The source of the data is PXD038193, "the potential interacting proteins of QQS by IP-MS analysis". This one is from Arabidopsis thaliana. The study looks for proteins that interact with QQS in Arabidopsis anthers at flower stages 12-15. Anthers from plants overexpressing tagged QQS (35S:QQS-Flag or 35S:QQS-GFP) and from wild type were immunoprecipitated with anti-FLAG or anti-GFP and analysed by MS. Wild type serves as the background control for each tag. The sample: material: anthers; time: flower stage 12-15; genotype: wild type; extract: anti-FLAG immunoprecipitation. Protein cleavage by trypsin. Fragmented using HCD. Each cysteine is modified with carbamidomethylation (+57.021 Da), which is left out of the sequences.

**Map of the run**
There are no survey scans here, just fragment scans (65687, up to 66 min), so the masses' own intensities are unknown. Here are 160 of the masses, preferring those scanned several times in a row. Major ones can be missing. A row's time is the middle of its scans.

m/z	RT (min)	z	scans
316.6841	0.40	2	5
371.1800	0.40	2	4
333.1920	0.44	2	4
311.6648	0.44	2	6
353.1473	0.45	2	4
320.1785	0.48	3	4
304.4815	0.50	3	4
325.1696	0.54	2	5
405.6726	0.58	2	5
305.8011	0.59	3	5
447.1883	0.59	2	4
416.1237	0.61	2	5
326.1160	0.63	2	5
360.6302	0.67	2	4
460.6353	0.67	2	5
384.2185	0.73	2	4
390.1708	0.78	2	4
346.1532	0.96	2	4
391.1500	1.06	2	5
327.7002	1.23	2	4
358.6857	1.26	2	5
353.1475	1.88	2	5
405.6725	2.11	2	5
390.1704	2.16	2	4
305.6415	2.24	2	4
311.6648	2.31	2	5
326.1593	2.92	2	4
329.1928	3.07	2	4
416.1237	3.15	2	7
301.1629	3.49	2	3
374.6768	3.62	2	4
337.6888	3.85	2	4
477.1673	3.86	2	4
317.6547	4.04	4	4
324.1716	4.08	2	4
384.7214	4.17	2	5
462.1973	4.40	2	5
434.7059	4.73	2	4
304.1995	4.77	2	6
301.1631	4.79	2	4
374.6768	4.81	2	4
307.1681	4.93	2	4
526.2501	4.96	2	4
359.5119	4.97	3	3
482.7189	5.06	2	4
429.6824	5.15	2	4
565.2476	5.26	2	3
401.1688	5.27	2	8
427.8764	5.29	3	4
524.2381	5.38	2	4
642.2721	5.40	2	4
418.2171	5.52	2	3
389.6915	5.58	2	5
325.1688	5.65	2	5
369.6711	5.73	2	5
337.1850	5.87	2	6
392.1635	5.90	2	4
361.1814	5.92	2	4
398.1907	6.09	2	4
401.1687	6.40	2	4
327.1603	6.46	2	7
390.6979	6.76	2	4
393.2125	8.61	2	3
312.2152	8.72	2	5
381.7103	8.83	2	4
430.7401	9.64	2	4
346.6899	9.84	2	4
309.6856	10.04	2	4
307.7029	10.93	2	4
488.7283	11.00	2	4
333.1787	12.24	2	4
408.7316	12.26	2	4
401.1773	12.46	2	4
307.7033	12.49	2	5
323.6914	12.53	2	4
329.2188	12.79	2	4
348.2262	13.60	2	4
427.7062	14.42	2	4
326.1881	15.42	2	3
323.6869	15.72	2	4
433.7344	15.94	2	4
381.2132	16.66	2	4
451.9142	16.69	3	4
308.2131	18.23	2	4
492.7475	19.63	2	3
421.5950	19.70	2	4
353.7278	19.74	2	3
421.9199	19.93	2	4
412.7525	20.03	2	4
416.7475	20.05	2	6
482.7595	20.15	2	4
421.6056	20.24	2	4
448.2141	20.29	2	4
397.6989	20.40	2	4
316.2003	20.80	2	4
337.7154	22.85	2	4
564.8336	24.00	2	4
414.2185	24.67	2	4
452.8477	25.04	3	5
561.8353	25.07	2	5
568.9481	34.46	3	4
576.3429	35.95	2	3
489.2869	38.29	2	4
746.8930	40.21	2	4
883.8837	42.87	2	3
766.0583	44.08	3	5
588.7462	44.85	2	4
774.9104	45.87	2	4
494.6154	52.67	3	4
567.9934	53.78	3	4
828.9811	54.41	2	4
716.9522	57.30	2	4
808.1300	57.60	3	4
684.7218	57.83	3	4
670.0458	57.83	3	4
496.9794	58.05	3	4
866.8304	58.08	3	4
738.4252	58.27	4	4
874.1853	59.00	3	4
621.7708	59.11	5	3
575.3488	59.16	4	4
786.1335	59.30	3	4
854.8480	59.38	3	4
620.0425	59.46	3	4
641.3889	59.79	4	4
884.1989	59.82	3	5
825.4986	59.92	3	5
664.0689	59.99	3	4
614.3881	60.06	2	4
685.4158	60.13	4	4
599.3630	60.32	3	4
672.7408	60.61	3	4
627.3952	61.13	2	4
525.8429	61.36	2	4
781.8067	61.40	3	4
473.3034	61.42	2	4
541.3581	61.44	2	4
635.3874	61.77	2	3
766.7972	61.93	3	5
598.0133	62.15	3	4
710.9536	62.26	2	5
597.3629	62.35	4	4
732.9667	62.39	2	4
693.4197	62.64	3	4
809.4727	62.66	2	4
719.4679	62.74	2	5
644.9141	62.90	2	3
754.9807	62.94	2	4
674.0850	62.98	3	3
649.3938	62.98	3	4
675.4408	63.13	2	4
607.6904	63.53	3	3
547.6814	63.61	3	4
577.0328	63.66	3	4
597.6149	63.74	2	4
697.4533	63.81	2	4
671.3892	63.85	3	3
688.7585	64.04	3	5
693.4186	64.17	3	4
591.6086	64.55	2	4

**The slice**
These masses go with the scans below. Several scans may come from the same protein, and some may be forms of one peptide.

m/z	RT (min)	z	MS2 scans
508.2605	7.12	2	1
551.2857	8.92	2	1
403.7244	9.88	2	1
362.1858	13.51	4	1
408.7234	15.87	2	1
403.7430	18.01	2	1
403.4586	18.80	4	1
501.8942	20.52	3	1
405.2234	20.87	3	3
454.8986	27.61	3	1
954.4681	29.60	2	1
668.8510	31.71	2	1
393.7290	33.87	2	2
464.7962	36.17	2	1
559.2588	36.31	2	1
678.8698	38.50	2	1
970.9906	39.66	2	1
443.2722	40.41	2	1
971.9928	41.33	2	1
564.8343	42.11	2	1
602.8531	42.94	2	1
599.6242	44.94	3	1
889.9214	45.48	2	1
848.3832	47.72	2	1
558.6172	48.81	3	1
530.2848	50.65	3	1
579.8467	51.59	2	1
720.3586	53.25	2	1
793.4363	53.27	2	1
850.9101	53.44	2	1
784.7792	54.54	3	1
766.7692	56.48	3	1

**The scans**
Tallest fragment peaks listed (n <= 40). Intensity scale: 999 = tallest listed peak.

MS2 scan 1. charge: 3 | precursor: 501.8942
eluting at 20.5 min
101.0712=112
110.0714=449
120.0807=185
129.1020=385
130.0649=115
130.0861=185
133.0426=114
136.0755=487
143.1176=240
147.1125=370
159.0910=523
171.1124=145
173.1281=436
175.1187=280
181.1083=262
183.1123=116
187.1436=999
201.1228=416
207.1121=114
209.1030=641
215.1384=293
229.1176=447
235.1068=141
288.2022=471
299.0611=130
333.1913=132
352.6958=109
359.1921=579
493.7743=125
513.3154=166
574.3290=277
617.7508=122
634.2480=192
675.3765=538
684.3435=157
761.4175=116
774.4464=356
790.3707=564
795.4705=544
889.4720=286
Marked peaks:
y1 147.1125
y3 359.1921
y5 634.2480
y10++ 617.7508
b2 171.1124
b7 684.3435
y1-H2O 129.1020
y1-NH3 130.0861
a2 143.1176
imm(H) 110.0714
imm(C(cam)) 133.0426
imm(Y) 136.0755
imm(W) 159.0910
Peptide: VAVHGGYWCDPDK
Confidence: confident, 99%
Could also be: none
Source protein: Probable sarcosine oxidase (At2g24580, Q9SJA7)
Further peaks fit a co-eluting peptide: IDVTSQIAR/2 at m/z 501.78, with y1 175.1187, b2 229.1176, y5 574.3290, y6 675.3765, y7 774.4464, y8 889.4720

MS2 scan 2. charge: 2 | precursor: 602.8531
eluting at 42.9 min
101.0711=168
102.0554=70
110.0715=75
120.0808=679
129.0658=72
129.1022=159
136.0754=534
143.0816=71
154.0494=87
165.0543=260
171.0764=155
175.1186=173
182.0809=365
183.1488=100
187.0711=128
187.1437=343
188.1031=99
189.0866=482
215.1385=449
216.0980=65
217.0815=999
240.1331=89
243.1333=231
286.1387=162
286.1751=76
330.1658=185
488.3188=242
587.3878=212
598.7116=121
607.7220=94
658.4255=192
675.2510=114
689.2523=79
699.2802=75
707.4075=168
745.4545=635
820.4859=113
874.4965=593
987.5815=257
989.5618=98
Marked peaks:
y7 707.4075
y8 820.4859
b2 187.0711
b3 286.1387
y1-H2O 129.1022
a1 102.0554
imm(F) 120.0808
Peptide: EGVVIFTGALAK
Confidence: fairly confident, 90%
Could also be: none
Source protein: Protein ILITYHIA (ILA, F4I893)
Further peaks fit a co-eluting peptide: SEIESAVSLLR/2 at m/z 602.33, with y1 175.1186, b2 217.0815, b3 330.1658, y4 488.3188, y5 587.3878, y6 658.4255, y7 745.4545, y8 874.4965, y9 987.5815

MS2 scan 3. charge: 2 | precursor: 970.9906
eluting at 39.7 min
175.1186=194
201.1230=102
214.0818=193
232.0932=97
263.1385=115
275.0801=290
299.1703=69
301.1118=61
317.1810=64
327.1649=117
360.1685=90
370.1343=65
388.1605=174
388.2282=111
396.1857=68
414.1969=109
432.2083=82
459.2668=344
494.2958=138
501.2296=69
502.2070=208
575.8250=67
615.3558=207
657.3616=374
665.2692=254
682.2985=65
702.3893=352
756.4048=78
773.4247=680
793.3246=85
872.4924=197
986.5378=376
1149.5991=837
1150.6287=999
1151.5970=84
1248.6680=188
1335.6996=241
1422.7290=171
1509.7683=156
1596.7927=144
Marked peaks:
y1 175.1186
y3 388.2282
y4 459.2668
y6 615.3558
y7 702.3893
y8 773.4247
y9 872.4924
y10 986.5378
y11 1149.5991
y12 1248.6680
y13 1335.6996
y14 1422.7290
y15 1509.7683
y16 1596.7927
b3 232.0932
b5 432.2083
y8-NH3 756.4048
b3-H2O 214.0818
b4-H2O 327.1649
b5-H2O 414.1969
b6-H2O 501.2296
int. SL 201.1230
int. VY 263.1385
Peptide: GSSLSSSSVYNVASGVANVR
Confidence: confident, 99%
Could also be: none
Source protein: Histidine--tRNA ligase, cytoplasmic (At3g02760, F4IYF8)

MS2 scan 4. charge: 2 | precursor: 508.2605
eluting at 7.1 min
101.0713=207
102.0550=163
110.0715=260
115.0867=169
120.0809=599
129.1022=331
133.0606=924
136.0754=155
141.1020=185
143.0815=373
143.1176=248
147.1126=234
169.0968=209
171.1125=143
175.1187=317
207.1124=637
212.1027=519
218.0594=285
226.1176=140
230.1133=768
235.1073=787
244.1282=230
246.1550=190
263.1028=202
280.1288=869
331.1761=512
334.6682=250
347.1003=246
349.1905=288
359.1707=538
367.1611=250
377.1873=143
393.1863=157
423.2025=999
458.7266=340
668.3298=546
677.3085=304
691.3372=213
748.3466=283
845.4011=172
Marked peaks:
y1 147.1126
y7 677.3085
y8 748.3466
y9 845.4011
y9++ 423.2025
y10++ 458.7266
b2 171.1125
b7 668.3298
y1-H2O 129.1022
y5-H2O++ 230.1133
a2 143.1176
imm(E) 102.0550
Peptide: VAPAAEEGSGK
Confidence: fairly confident, 90%
Could also be: none
Source protein: Flavin-containing monooxygenase FMO GS-OX-like 4 (At1g62600, Q94BV5) (or a close relative)

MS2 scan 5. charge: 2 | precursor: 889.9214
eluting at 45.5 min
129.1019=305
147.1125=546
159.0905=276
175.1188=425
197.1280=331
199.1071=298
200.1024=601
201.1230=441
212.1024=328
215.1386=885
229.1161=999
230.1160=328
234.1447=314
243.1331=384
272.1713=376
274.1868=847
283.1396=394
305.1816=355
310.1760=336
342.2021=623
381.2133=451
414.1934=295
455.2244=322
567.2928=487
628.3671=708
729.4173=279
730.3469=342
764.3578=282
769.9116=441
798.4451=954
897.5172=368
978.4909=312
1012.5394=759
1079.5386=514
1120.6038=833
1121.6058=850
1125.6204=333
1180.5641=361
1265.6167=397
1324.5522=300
Marked peaks:
y1 147.1125
y2 234.1447
y3 305.1816
y7 764.3578
y9 978.4909
y10 1079.5386
y11 1265.6167
b2 200.1024
y1-H2O 129.1019
imm(W) 159.0905
Peptide: AQGEQWTTLCDALASK
Confidence: confident, 99%
Could also be: none
Source protein: Protein transport protein SEC31 homolog B (SEC31B, Q8L611)

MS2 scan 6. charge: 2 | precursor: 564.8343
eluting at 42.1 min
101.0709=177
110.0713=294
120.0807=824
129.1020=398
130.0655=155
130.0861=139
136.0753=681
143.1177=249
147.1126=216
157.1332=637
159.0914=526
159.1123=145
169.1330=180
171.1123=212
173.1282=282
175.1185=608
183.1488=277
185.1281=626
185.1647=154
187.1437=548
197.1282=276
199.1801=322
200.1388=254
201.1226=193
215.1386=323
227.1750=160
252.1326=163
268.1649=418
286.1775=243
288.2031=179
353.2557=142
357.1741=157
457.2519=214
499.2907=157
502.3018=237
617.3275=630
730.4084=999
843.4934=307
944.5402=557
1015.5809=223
Marked peaks:
y1 175.1185
y4 502.3018
y5 617.3275
y6 730.4084
y7 843.4934
y8 944.5402
y9 1015.5809
b2 185.1281
b3 286.1775
y9-H2O++ 499.2907
b3-H2O 268.1649
a2 157.1332
int. TI-CO 187.1437
int. TI-H2O 197.1282
int. II-CO 199.1801
int. TI 215.1386
int. II 227.1750
Peptide: IATIIDEVVR
Confidence: confident, 99%
Could also be: none
Source protein: K Homology domain-containing protein (At3g16230, A0A384KSP6)

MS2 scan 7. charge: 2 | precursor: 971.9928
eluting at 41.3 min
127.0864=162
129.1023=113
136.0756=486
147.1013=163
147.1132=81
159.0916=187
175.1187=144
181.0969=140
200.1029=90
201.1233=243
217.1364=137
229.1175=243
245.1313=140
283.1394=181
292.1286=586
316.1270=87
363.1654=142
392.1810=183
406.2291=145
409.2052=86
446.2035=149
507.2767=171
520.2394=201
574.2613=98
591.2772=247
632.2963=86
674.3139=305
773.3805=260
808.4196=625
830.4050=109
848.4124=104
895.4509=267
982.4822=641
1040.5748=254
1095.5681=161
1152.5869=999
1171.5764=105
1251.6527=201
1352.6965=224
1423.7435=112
Marked peaks:
y1 147.1132
y4 406.2291
y5 507.2767
y8 808.4196
y9 895.4509
y10 982.4822
y11 1095.5681
y12 1152.5869
y13 1251.6527
y14 1352.6965
y15 1423.7435
b2 229.1175
b3 392.1810
b4 520.2394
b5 591.2772
b8 848.4124
y1-H2O 129.1023
b6-H2O 674.3139
b7-H2O 773.3805
b8-H2O 830.4050
a2 201.1233
int. QA 200.1029
int. YQ 292.1286
int. YQA 363.1654
imm(Y) 136.0756
Peptide: DIYQATVGISSPGFTTSAK
Confidence: confident, 99%
Could also be: none
Source protein: hypothetical protein (AT9943_LOCUS14298, A0A7G2EWY5)

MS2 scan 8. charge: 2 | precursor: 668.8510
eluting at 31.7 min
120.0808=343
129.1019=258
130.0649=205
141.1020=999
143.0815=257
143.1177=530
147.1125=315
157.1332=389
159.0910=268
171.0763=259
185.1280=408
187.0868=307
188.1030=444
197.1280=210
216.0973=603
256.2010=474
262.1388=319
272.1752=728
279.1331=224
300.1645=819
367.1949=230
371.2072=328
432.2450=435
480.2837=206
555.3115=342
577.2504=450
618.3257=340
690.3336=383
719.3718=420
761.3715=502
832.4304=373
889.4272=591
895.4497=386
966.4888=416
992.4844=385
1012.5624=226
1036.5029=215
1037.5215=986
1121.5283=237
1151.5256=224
Marked peaks:
y1 147.1125
y3 367.1949
y4 480.2837
y8 895.4497
y9 966.4888
y10 1037.5215
b3 371.2072
y1-H2O 129.1019
a2 272.1752
imm(W) 159.0910
Peptide: LWAAAQSEIGYK
Confidence: confident, 99%
Could also be: none
Source protein: Probable sarcosine oxidase (At2g24580, Q9SJA7)
Further peaks fit a co-eluting peptide: NTECLTWGIDK/2 at m/z 668.81, with b2 216.0973, y2 262.1388, y4 432.2450, y5 618.3257, y6 719.3718, y8 992.4844, y9 1121.5283

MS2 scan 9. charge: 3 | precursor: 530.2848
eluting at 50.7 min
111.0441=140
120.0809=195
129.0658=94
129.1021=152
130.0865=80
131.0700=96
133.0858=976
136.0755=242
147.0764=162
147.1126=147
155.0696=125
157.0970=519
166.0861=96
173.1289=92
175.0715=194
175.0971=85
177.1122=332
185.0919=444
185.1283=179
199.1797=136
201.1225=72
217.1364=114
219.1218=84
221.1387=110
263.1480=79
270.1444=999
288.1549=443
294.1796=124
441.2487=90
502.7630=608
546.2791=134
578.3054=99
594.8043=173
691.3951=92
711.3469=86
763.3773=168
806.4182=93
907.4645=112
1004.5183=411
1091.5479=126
Marked peaks:
y1 147.1126
y2 294.1796
y3 441.2487
y4 578.3054
y5 691.3951
y6 806.4182
y7 907.4645
y8 1004.5183
y8++ 502.7630
y9 1091.5479
y9++ 546.2791
y10++ 594.8043
b2 175.0715
b3 288.1549
y1-H2O 129.1021
y1-NH3 130.0865
b3-H2O 270.1444
a2 147.0764
int. PS-CO 157.0970
int. SL-CO 173.1289
int. PS 185.0919
int. SL 201.1225
int. PTDLHF 711.3469
imm(F) 120.0809
Peptide: SSLLPSPTDLHFFK
Confidence: confident, 99%
Could also be: none
Source protein: Eukaryotic translation initiation factor NCBP (NCBP, Q9FK59)

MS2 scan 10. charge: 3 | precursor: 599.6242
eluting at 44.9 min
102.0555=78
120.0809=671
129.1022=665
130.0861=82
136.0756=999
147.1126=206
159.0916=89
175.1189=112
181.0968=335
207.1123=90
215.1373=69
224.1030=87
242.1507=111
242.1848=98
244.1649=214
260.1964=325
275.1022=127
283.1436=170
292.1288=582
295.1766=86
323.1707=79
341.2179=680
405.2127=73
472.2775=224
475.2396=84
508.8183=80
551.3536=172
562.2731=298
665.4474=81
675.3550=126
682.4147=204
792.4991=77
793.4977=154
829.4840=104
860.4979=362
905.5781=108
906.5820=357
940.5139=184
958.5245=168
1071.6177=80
Marked peaks:
y1 175.1189
y3 475.2396
y4 562.2731
y5 675.3550
imm(E) 102.0555
imm(F) 120.0809
imm(W) 159.0916
Peptide: GSGSATQGEISFISWNR
Confidence: fairly confident, 90%
Could also be: none
Source protein: Protein transport protein SEC31 homolog B (SEC31B, Q8L611)
Further peaks fit a co-eluting peptide: YQIQIPLPPK/2 at m/z 598.86, with y1 147.1126, y2 244.1649, b2 292.1288, y3 341.2179, b3 405.2127, y5 551.3536, y7 792.4991, y8 905.5781

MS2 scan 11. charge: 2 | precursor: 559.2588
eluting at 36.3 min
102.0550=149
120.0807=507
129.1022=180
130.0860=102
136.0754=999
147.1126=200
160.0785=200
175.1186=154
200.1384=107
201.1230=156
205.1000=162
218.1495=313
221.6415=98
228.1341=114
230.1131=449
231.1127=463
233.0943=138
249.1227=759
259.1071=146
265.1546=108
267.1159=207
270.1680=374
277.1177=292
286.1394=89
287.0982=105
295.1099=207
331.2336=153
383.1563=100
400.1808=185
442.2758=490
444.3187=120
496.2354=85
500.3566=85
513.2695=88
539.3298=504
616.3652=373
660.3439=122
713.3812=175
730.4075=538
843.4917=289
Marked peaks: no ion series assigned
Peptide: unidentified

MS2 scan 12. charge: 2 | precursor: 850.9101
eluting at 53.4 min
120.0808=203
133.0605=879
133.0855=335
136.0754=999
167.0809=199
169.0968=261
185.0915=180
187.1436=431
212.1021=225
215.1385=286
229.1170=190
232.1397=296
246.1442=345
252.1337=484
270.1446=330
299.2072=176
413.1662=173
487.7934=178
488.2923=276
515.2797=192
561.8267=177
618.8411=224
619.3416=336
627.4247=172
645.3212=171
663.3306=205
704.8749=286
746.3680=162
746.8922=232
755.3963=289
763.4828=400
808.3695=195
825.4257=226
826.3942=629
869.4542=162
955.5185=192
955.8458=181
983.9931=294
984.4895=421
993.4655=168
Marked peaks: no ion series assigned
Peptide: no reliable match

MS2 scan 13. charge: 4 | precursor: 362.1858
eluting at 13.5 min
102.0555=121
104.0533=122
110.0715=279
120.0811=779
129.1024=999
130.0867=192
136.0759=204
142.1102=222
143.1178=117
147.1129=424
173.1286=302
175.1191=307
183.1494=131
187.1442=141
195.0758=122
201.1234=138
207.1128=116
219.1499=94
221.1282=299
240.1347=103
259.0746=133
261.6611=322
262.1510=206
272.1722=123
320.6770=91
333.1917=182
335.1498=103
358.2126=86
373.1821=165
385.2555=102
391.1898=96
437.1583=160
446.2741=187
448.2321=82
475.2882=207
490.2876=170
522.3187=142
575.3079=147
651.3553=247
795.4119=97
Marked peaks:
y1 175.1191
y4 446.2741
y7 795.4119
y3-NH3 358.2126
imm(E) 102.0555
imm(M) 104.0533
imm(H) 110.0715
imm(Y) 136.0759
Peptide: VMEYKPHDASLR
Confidence: leaning, 65%
Could also be: none
Source protein: Eukaryotic translation initiation factor NCBP (NCBP, Q9FK59), if the peptide is right

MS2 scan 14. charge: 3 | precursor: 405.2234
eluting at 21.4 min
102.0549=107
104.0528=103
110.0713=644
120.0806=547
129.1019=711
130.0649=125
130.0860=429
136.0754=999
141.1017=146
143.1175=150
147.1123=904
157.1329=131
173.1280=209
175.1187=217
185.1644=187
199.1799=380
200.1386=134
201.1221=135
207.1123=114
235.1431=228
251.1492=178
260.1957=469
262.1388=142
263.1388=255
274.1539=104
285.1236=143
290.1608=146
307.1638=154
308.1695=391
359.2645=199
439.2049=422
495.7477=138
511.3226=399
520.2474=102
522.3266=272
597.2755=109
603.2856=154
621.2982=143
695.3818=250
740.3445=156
Marked peaks:
y1 147.1123
y2 260.1957
y3 359.2645
y4 522.3266
b3 308.1695
b5 520.2474
b6 621.2982
y1-H2O 129.1019
y1-NH3 130.0860
b3-H2O 290.1608
b6-H2O 603.2856
a2 143.1175
int. YV-CO 235.1431
int. LH 251.1492
int. YV 263.1388
imm(H) 110.0713
imm(Y) 136.0754
Peptide: GLHPDTAYVIK
Confidence: confident, 99%
Could also be: none
Source protein: hypothetical protein (AT9943_LOCUS14298, A0A7G2EWY5)

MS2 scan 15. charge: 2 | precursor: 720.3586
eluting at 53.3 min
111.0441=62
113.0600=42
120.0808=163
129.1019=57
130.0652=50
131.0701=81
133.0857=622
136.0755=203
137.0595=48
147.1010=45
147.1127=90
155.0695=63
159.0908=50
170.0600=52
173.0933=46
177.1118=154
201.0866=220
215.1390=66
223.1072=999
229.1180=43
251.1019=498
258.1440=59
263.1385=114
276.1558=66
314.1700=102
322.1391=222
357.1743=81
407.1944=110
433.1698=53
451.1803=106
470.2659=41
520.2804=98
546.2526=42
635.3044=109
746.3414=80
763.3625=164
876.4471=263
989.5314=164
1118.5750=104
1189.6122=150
Marked peaks:
y1 147.1127
y2 276.1558
y3 407.1944
y4 520.2804
y5 635.3044
y6 763.3625
y7 876.4471
y8 989.5314
y9 1118.5750
y10 1189.6122
b2 251.1019
b3 322.1391
b4 451.1803
y1-H2O 129.1019
y2-H2O 258.1440
y6-NH3 746.3414
b4-H2O 433.1698
b5-H2O 546.2526
a2 223.1072
int. AE-CO 173.0933
int. AE 201.0866
int. DL 229.1180
int. AEL 314.1700
int. LQD 357.1743
imm(Y) 136.0755
Peptide: SYAELLQDLMEK
Confidence: confident, 99%
Could also be: none
Source protein: Protein transport protein SEC31 homolog B (SEC31B, Q8L611)

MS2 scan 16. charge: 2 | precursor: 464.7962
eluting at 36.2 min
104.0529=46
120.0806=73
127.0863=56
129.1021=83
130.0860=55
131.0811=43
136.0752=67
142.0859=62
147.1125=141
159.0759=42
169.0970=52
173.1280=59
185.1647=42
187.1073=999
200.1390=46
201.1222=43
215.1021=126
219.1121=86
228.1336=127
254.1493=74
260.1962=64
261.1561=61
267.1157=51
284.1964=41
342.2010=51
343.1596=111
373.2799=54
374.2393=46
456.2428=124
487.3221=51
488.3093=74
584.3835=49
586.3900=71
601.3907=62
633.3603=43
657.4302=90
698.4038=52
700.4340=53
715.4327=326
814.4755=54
Marked peaks:
y1 147.1125
y2 261.1561
y3 374.2393
y4 487.3221
y5 586.3900
y6 657.4302
b2 159.0759
y1-H2O 129.1021
y1-NH3 130.0860
b3-H2O 254.1493
a2 131.0811
Peptide: ASLAVLLNK
Confidence: confident, 99%
Could also be: none
Source protein: Histidine--tRNA ligase, cytoplasmic (At3g02760, F4IYF8)

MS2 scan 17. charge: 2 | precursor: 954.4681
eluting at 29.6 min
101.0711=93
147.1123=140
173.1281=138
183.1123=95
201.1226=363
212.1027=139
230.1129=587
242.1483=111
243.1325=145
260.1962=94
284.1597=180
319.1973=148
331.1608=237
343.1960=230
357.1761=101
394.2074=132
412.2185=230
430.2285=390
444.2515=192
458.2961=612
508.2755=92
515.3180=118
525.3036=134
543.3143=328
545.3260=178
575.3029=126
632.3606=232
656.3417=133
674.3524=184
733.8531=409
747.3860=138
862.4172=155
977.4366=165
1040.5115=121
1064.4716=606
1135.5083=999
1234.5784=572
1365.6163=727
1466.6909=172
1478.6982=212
Marked peaks:
y1 147.1123
y2 260.1962
y4 458.2961
y5 545.3260
y6 632.3606
y7 747.3860
y8 862.4172
y9 977.4366
y10 1064.4716
y11 1135.5083
y12 1234.5784
y13 1365.6163
y14 1478.6982
b2 201.1226
b4 430.2285
b5 543.3143
b6 674.3524
b2-H2O 183.1123
b3-H2O 284.1597
b4-H2O 412.2185
b5-H2O 525.3036
b6-H2O 656.3417
a2 173.1281
a5 515.3180
int. TQ-H2O 212.1027
int. TQ 230.1129
int. QI 242.1483
int. TTQ 331.1608
int. TQI 343.1960
imm(Q) 101.0711
Peptide: VTTQIMVASDDDSSPTLK
Confidence: confident, 99%
Could also be: none
Source protein: Protein transport protein SEC31 homolog B (SEC31B, Q8L611)

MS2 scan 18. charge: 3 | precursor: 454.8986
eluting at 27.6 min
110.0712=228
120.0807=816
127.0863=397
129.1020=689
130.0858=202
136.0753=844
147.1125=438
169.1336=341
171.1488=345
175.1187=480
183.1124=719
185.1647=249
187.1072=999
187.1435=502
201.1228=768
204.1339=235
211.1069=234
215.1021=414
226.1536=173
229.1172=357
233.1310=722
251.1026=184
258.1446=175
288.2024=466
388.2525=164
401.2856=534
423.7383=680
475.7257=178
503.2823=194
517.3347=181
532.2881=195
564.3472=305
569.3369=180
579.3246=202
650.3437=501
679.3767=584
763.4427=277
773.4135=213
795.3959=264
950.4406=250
Marked peaks:
y1 147.1125
y10 950.4406
y10++ 475.7257
b2 215.1021
y1-H2O 129.1020
y1-NH3 130.0858
a2 187.1072
imm(H) 110.0712
imm(F) 120.0807
Peptide: DVVVGGGFSGHGFK
Confidence: tentative, 60%
Could also be: none
Source protein: Probable sarcosine oxidase (At2g24580, Q9SJA7), if the peptide is right

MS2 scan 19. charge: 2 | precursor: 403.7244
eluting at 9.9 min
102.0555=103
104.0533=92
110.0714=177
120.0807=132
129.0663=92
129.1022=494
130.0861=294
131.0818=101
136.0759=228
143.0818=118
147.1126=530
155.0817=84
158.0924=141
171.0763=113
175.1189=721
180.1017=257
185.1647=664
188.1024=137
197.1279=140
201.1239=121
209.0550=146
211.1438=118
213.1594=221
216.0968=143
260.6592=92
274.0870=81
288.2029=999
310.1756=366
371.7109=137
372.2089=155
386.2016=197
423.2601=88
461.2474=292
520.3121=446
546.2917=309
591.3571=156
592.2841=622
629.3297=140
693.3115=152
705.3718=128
Marked peaks:
y1 147.1126
y2 310.1756
y3 423.2601
y4 520.3121
y4++ 260.6592
b2 216.0968
y1-H2O 129.1022
y1-NH3 130.0861
a2 188.1024
imm(Y) 136.0759
Peptide: NTAPLYK
Confidence: confident, 98%
Could also be: none
Source protein: Probable glutathione peroxidase 2 (GPX2, O04922)

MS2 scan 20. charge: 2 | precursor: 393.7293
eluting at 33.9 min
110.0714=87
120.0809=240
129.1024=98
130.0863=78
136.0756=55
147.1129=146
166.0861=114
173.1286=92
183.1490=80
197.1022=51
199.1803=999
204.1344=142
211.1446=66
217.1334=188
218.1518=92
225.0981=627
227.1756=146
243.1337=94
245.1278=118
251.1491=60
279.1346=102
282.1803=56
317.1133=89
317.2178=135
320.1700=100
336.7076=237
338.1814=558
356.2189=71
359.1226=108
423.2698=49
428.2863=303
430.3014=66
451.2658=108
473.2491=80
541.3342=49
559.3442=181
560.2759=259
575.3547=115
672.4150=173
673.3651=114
Marked peaks:
y1 166.0861
y4 473.2491
y5 560.2759
y6 673.3651
b2 227.1756
b4 451.2658
b4-H2O++ 217.1334
a2 199.1803
a4 423.2698
int. ISH-H2O 320.1700
int. ISH 338.1814
imm(H) 110.0714
imm(F) 120.0809
Peptide: LISHLGF
Confidence: fairly confident, 95%
Could also be: none
Source protein: Protein transport protein SEC31 homolog B (SEC31B, Q8L611)

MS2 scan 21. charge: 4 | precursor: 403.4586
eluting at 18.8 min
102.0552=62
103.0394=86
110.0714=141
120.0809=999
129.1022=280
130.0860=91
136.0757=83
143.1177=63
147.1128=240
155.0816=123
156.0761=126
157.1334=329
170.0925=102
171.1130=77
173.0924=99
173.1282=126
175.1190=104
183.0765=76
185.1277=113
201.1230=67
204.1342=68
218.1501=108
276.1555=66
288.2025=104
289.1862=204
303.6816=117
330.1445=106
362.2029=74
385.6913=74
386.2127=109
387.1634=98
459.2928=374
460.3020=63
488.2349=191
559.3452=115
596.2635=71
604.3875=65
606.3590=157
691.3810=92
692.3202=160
Marked peaks:
y1 147.1128
y2 204.1342
y4 362.2029
b2 185.1277
y1-H2O 129.1022
y1-NH3 130.0860
y4-NH3++ 173.0924
a2 157.1334
imm(H) 110.0714
imm(F) 120.0809
Peptide: AIFCSHHPSIVGTGK
Confidence: fairly confident, 90%
Could also be: none
Source protein: Protein ILITYHIA (ILA, F4I893)

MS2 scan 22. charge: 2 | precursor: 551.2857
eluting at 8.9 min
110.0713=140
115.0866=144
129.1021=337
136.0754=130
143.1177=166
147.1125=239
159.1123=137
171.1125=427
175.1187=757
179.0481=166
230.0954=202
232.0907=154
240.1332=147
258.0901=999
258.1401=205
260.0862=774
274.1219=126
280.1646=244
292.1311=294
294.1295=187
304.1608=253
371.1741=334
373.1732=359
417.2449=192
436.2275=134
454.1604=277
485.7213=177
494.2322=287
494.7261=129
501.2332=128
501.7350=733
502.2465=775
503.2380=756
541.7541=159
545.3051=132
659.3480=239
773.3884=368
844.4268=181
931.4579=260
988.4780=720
Marked peaks:
y1 175.1187
y2 304.1608
y3 417.2449
y4 545.3051
y5 659.3480
y6 773.3884
y7 844.4268
y8 931.4579
y9 988.4780
b2 171.1125
b3-H2O 240.1332
a2 143.1177
Peptide: IGSANNQIER
Confidence: confident, 99%
Could also be: none
Source protein: hypothetical protein (AT9943_LOCUS14298, A0A7G2EWY5)

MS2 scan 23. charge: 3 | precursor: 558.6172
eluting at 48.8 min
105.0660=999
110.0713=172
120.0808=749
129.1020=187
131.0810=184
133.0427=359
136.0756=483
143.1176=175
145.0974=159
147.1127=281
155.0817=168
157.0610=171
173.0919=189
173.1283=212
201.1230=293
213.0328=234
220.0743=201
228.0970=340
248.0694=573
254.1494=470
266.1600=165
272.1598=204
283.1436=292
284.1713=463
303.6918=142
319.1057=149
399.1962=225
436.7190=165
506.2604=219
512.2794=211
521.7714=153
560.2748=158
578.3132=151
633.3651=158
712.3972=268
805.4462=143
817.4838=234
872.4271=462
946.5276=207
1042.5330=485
Marked peaks:
y1 147.1127
y2 284.1713
y3 399.1962
y4 512.2794
y6 712.3972
y7 872.4271
y7++ 436.7190
y9 1042.5330
y9++ 521.7714
y10++ 578.3132
b2 248.0694
b3 319.1057
y1-H2O 129.1020
y2-H2O 266.1600
a2 220.0743
int. ASL-H2O 254.1494
int. ASL 272.1598
imm(H) 110.0713
imm(C(cam)) 133.0427
Peptide: SCASLIGICSIIDHK
Confidence: confident, 99%
Could also be: none
Source protein: Histidine--tRNA ligase, cytoplasmic (At3g02760, F4IYF8)

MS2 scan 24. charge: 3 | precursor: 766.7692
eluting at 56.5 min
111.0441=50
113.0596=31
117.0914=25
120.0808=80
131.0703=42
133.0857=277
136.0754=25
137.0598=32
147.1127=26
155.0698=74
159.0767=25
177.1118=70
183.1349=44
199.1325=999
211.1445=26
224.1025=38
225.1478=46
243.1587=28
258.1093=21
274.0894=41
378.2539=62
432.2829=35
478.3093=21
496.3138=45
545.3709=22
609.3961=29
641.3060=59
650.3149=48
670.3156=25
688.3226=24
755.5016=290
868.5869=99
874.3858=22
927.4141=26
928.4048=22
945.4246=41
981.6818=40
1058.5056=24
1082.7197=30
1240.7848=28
Marked peaks:
y1 147.1127
y4 432.2829
y5 545.3709
y7 755.5016
y7++ 378.2539
y8 868.5869
y9 981.6818
y10 1082.7197
y12 1240.7848
b2 159.0767
b8 688.3226
b10 874.3858
b11 945.4246
b12 1058.5056
b8-H2O 670.3156
b11-H2O 927.4141
b11-NH3 928.4048
int. GEA 258.1093
int. PLLTA 496.3138
int. PLLTAI 609.3961
Peptide: TGSGNTGIGEALGTTLLPLLTAIK
Confidence: confident, 99%
Could also be: none
Source protein: Histidine--tRNA ligase, cytoplasmic (At3g02760, F4IYF8)

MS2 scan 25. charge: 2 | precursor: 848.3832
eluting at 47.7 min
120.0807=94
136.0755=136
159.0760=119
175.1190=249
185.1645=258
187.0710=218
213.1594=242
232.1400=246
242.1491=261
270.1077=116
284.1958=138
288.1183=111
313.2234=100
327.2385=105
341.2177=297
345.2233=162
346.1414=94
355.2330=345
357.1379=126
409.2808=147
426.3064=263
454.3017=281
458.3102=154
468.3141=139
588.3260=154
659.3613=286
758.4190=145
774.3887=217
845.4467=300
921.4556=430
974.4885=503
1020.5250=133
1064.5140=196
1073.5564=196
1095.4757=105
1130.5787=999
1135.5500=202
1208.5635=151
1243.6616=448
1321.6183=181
Marked peaks:
y1 175.1190
y2 232.1400
y3 345.2233
y5 588.3260
y6 659.3613
y7 774.3887
y8 921.4556
y9 1020.5250
y10 1135.5500
y12 1321.6183
b2 187.0710
b3 288.1183
b3-H2O 270.1077
b4-H2O 357.1379
a2 159.0760
imm(F) 120.0807
Peptide: DATSGEDVFDAGWIGR
Confidence: confident, 99%
Could also be: none
Source protein: Protein ILITYHIA (ILA, F4I893)
Further peaks fit a co-eluting peptide: LVAGLLGVESGQDAVIR/2 at m/z 848.98, with b2 213.1594, b3 284.1958, b4 341.2177, b5 454.3017, y4 458.3102, y7 758.4190, y8 845.4467, y9 974.4885, y10 1073.5564, y11 1130.5787, y12 1243.6616

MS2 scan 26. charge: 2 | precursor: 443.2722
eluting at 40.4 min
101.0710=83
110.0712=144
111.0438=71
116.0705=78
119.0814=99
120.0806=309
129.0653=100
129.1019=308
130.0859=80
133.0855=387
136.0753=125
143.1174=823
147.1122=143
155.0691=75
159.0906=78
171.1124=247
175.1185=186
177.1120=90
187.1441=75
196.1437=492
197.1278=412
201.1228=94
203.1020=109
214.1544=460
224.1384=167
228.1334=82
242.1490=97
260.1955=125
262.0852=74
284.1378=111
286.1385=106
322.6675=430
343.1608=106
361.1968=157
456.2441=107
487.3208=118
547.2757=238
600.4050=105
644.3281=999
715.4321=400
Marked peaks:
y1 147.1122
y2 260.1955
y5 487.3208
y6 600.4050
y7 715.4321
b2 171.1124
b3 286.1385
b5 456.2441
y1-H2O 129.1019
y1-NH3 130.0859
a2 143.1174
int. LGG 228.1334
int. DLGG 343.1608
Peptide: AVDLGGLLK
Confidence: confident, 99%
Could also be: none
Source protein: ADP-glucose phosphorylase (At5g18200, Q9FK51)

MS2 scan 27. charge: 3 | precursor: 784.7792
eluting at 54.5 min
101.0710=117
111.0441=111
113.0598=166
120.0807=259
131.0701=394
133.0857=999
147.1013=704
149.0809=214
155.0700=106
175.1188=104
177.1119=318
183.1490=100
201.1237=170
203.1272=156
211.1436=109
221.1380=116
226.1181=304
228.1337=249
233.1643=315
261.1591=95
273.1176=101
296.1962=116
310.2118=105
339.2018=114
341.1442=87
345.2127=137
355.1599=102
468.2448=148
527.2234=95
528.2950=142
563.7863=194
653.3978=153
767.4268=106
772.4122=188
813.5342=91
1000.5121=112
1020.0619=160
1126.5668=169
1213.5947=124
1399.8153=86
Marked peaks:
y3 345.2127
y14 1399.8153
y19++ 1020.0619
b2 201.1237
b3-H2O 296.1962
Peptide: ISIPENWIGVSTELGGIIKPTK
Confidence: tentative, 60%
Could also be: none
Source protein: Probable sarcosine oxidase (At2g24580, Q9SJA7), if the peptide is right

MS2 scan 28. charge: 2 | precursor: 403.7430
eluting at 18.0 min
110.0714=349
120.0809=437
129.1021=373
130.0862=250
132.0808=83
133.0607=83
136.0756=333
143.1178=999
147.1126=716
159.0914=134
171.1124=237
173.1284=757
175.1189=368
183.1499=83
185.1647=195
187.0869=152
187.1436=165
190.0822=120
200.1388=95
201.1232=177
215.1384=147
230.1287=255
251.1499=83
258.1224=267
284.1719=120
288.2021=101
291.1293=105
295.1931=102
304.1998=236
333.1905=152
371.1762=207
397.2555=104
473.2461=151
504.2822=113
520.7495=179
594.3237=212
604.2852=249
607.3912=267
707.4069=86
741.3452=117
Marked peaks:
y1 147.1126
y5 594.3237
y6 707.4069
y1-H2O 129.1021
y1-NH3 130.0862
a2 185.1647
imm(Y) 136.0756
Peptide: VLLNGYK
Confidence: leaning, 75%
Could also be: none
Source protein: Histidine--tRNA ligase, cytoplasmic (At3g02760, F4IYF8), if the peptide is right

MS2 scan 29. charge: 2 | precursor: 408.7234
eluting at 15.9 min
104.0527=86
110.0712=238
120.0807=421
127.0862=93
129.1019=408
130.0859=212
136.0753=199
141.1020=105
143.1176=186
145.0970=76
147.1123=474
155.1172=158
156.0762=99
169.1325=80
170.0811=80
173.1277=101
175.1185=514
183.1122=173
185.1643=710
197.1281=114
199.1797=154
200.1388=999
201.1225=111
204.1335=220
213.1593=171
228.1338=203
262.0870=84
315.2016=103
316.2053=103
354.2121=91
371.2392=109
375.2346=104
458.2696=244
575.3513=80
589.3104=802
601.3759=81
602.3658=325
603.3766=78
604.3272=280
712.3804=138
Marked peaks:
y1 175.1185
y3 371.2392
y4 458.2696
y5 589.3104
b2 228.1338
y3-NH3 354.2121
a2 200.1388
imm(M) 104.0527
Peptide: NIMSPVR
Confidence: fairly confident, 95%
Could also be: none
Source protein: Protein transport protein SEC31 homolog B (SEC31B, Q8L611)

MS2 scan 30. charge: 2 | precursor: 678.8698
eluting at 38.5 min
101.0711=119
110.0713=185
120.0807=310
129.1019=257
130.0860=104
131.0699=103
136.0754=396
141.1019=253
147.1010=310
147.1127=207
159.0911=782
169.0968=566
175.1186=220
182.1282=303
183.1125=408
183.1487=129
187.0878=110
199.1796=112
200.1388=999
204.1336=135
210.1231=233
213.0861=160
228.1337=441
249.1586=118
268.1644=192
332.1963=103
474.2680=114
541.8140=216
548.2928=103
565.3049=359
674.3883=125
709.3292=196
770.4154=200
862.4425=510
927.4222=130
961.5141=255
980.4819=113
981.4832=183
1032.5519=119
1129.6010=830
Marked peaks:
y1 175.1186
y4 474.2680
y6 674.3883
y8 862.4425
y9 961.5141
y10 1032.5519
y11 1129.6010
y11++ 565.3049
b2 228.1337
b2-H2O 210.1231
a1 101.0711
a2 200.1388
int. PA-CO 141.1019
int. PA 169.0968
int. VPA 268.1644
Peptide: QVPAVGMSLGIER
Confidence: confident, 99%
Could also be: none
Source protein: Histidine--tRNA ligase, cytoplasmic (At3g02760, F4IYF8)

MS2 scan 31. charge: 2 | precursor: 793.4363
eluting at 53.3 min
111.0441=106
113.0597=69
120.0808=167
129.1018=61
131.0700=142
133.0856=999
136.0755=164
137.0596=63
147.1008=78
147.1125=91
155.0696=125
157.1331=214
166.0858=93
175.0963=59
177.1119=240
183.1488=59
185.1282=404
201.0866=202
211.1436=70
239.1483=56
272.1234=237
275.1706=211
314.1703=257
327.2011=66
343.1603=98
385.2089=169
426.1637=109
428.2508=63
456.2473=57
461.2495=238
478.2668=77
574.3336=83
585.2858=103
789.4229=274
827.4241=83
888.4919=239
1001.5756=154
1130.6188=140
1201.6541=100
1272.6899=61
Marked peaks:
y1 147.1125
y3 275.1706
y4 461.2495
y5 574.3336
y7 789.4229
y8 888.4919
y9 1001.5756
y10 1130.6188
y11 1201.6541
y12 1272.6899
b2 185.1282
b3 314.1703
b4 385.2089
b5 456.2473
b6 585.2858
y1-H2O 129.1018
a2 157.1331
a5 428.2508
int. AE 201.0866
int. AEA 272.1234
int. AEAA 343.1603
Peptide: LAEAAELVSQLWGAK
Confidence: confident, 99%
Could also be: none
Source protein: Histidine--tRNA ligase, cytoplasmic (At3g02760, F4IYF8)

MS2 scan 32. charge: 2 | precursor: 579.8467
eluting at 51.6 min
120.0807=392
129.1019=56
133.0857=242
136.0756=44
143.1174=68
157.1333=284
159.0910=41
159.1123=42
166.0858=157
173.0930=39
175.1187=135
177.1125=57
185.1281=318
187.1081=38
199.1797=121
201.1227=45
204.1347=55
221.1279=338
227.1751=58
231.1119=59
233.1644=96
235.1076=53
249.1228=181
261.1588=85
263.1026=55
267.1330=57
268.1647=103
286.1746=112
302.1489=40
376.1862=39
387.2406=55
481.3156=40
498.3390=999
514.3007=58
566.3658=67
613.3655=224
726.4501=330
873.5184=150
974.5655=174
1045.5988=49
Marked peaks:
y1 175.1187
y4 498.3390
y5 613.3655
y6 726.4501
y7 873.5184
y8 974.5655
y9 1045.5988
b2 185.1281
b3 286.1746
y4-NH3 481.3156
y9-H2O++ 514.3007
b3-H2O 268.1647
a2 157.1333
int. AT 173.0930
int. LL-CO 199.1797
int. TF-CO 221.1279
int. LL 227.1751
int. TF-H2O 231.1119
int. FL-CO 233.1644
int. TF 249.1228
int. FL 261.1588
int. FLD 376.1862
imm(F) 120.0807
Peptide: LATFLDPLLR
Confidence: confident, 99%
Could also be: none
Source protein: Protein ILITYHIA (ILA, F4I893)

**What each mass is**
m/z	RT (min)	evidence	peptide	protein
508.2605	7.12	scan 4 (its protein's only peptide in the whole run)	VAPAAEEGSGK	At1g62600 (or a close relative) (rests on one peptide)
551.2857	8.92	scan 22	IGSANNQIER	hypothetical protein (A0A7G2EWY5)
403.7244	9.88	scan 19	NTAPLYK	GPX2
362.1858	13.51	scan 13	VMEYKPHDASLR (uncertain)	NCBP, if the peptide is right
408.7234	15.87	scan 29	NIMSPVR	SEC31B
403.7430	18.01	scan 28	VLLNGYK (uncertain)	At3g02760, if the peptide is right
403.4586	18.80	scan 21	AIFCSHHPSIVGTGK	ILA
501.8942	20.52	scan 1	VAVHGGYWCDPDK	At2g24580
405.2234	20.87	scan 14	GLHPDTAYVIK	hypothetical protein (A0A7G2EWY5)
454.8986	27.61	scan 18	DVVVGGGFSGHGFK (uncertain)	At2g24580, if the peptide is right
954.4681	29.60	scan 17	VTTQIMVASDDDSSPTLK	SEC31B
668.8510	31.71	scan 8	LWAAAQSEIGYK	At2g24580
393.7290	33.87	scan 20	LISHLGF	SEC31B
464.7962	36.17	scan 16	ASLAVLLNK	At3g02760
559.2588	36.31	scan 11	unknown	-
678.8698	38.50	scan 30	QVPAVGMSLGIER	At3g02760
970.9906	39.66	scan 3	GSSLSSSSVYNVASGVANVR	At3g02760
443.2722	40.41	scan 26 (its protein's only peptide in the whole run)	AVDLGGLLK	At5g18200 (rests on one peptide)
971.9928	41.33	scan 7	DIYQATVGISSPGFTTSAK	hypothetical protein (A0A7G2EWY5)
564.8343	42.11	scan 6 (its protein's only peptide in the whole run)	IATIIDEVVR	K Homology domain-containing protein (A0A384KSP6) (rests on one peptide)
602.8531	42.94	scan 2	EGVVIFTGALAK	ILA
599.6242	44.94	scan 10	GSGSATQGEISFISWNR	SEC31B
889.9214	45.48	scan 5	AQGEQWTTLCDALASK	SEC31B
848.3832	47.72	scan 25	DATSGEDVFDAGWIGR	ILA
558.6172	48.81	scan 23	SCASLIGICSIIDHK	At3g02760
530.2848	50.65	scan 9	SSLLPSPTDLHFFK	NCBP
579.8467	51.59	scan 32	LATFLDPLLR	ILA
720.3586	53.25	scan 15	SYAELLQDLMEK	SEC31B
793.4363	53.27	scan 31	LAEAAELVSQLWGAK	At3g02760
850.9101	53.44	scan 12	unknown	-
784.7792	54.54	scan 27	ISIPENWIGVSTELGGIIKPTK (uncertain)	At2g24580, if the peptide is right
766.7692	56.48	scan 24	TGSGNTGIGEALGTTLLPLLTAIK	At3g02760

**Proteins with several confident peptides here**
- Scans 1 and 8: 2 peptides of Probable sarcosine oxidase (At2g24580, Q9SJA7). These scans cover residues 75-86 and 278-290 of its 416 residues. Scans 18 and 27 may belong here too.
- Scans 2, 21, 25 and 32: 4 peptides of Protein ILITYHIA (ILA, F4I893). These scans cover residues 768-782, 991-1000, 1241-1256 and 1340-1351 of its 2696 residues.
- Scans 3, 16, 23, 24, 30 and 31: 6 peptides of Histidine--tRNA ligase, cytoplasmic (At3g02760, F4IYF8). These scans cover residues 14-33, 68-76, 127-141, 240-263, 755-767 and 800-814 of its 883 residues. Scan 28 may belong here too.
- Scans 5, 10, 15, 17, 20 and 29: 6 peptides of Protein transport protein SEC31 homolog B (SEC31B, Q8L611). These scans cover residues 166-182, 228-245, 251-257, 460-466, 655-670 and 709-720 of its 1104 residues.
- Scans 7, 14 and 22: 3 peptides of hypothetical protein (AT9943_LOCUS14298, A0A7G2EWY5). These scans cover residues 1019-1029, 1034-1043 and 1199-1217 of its 1230 residues.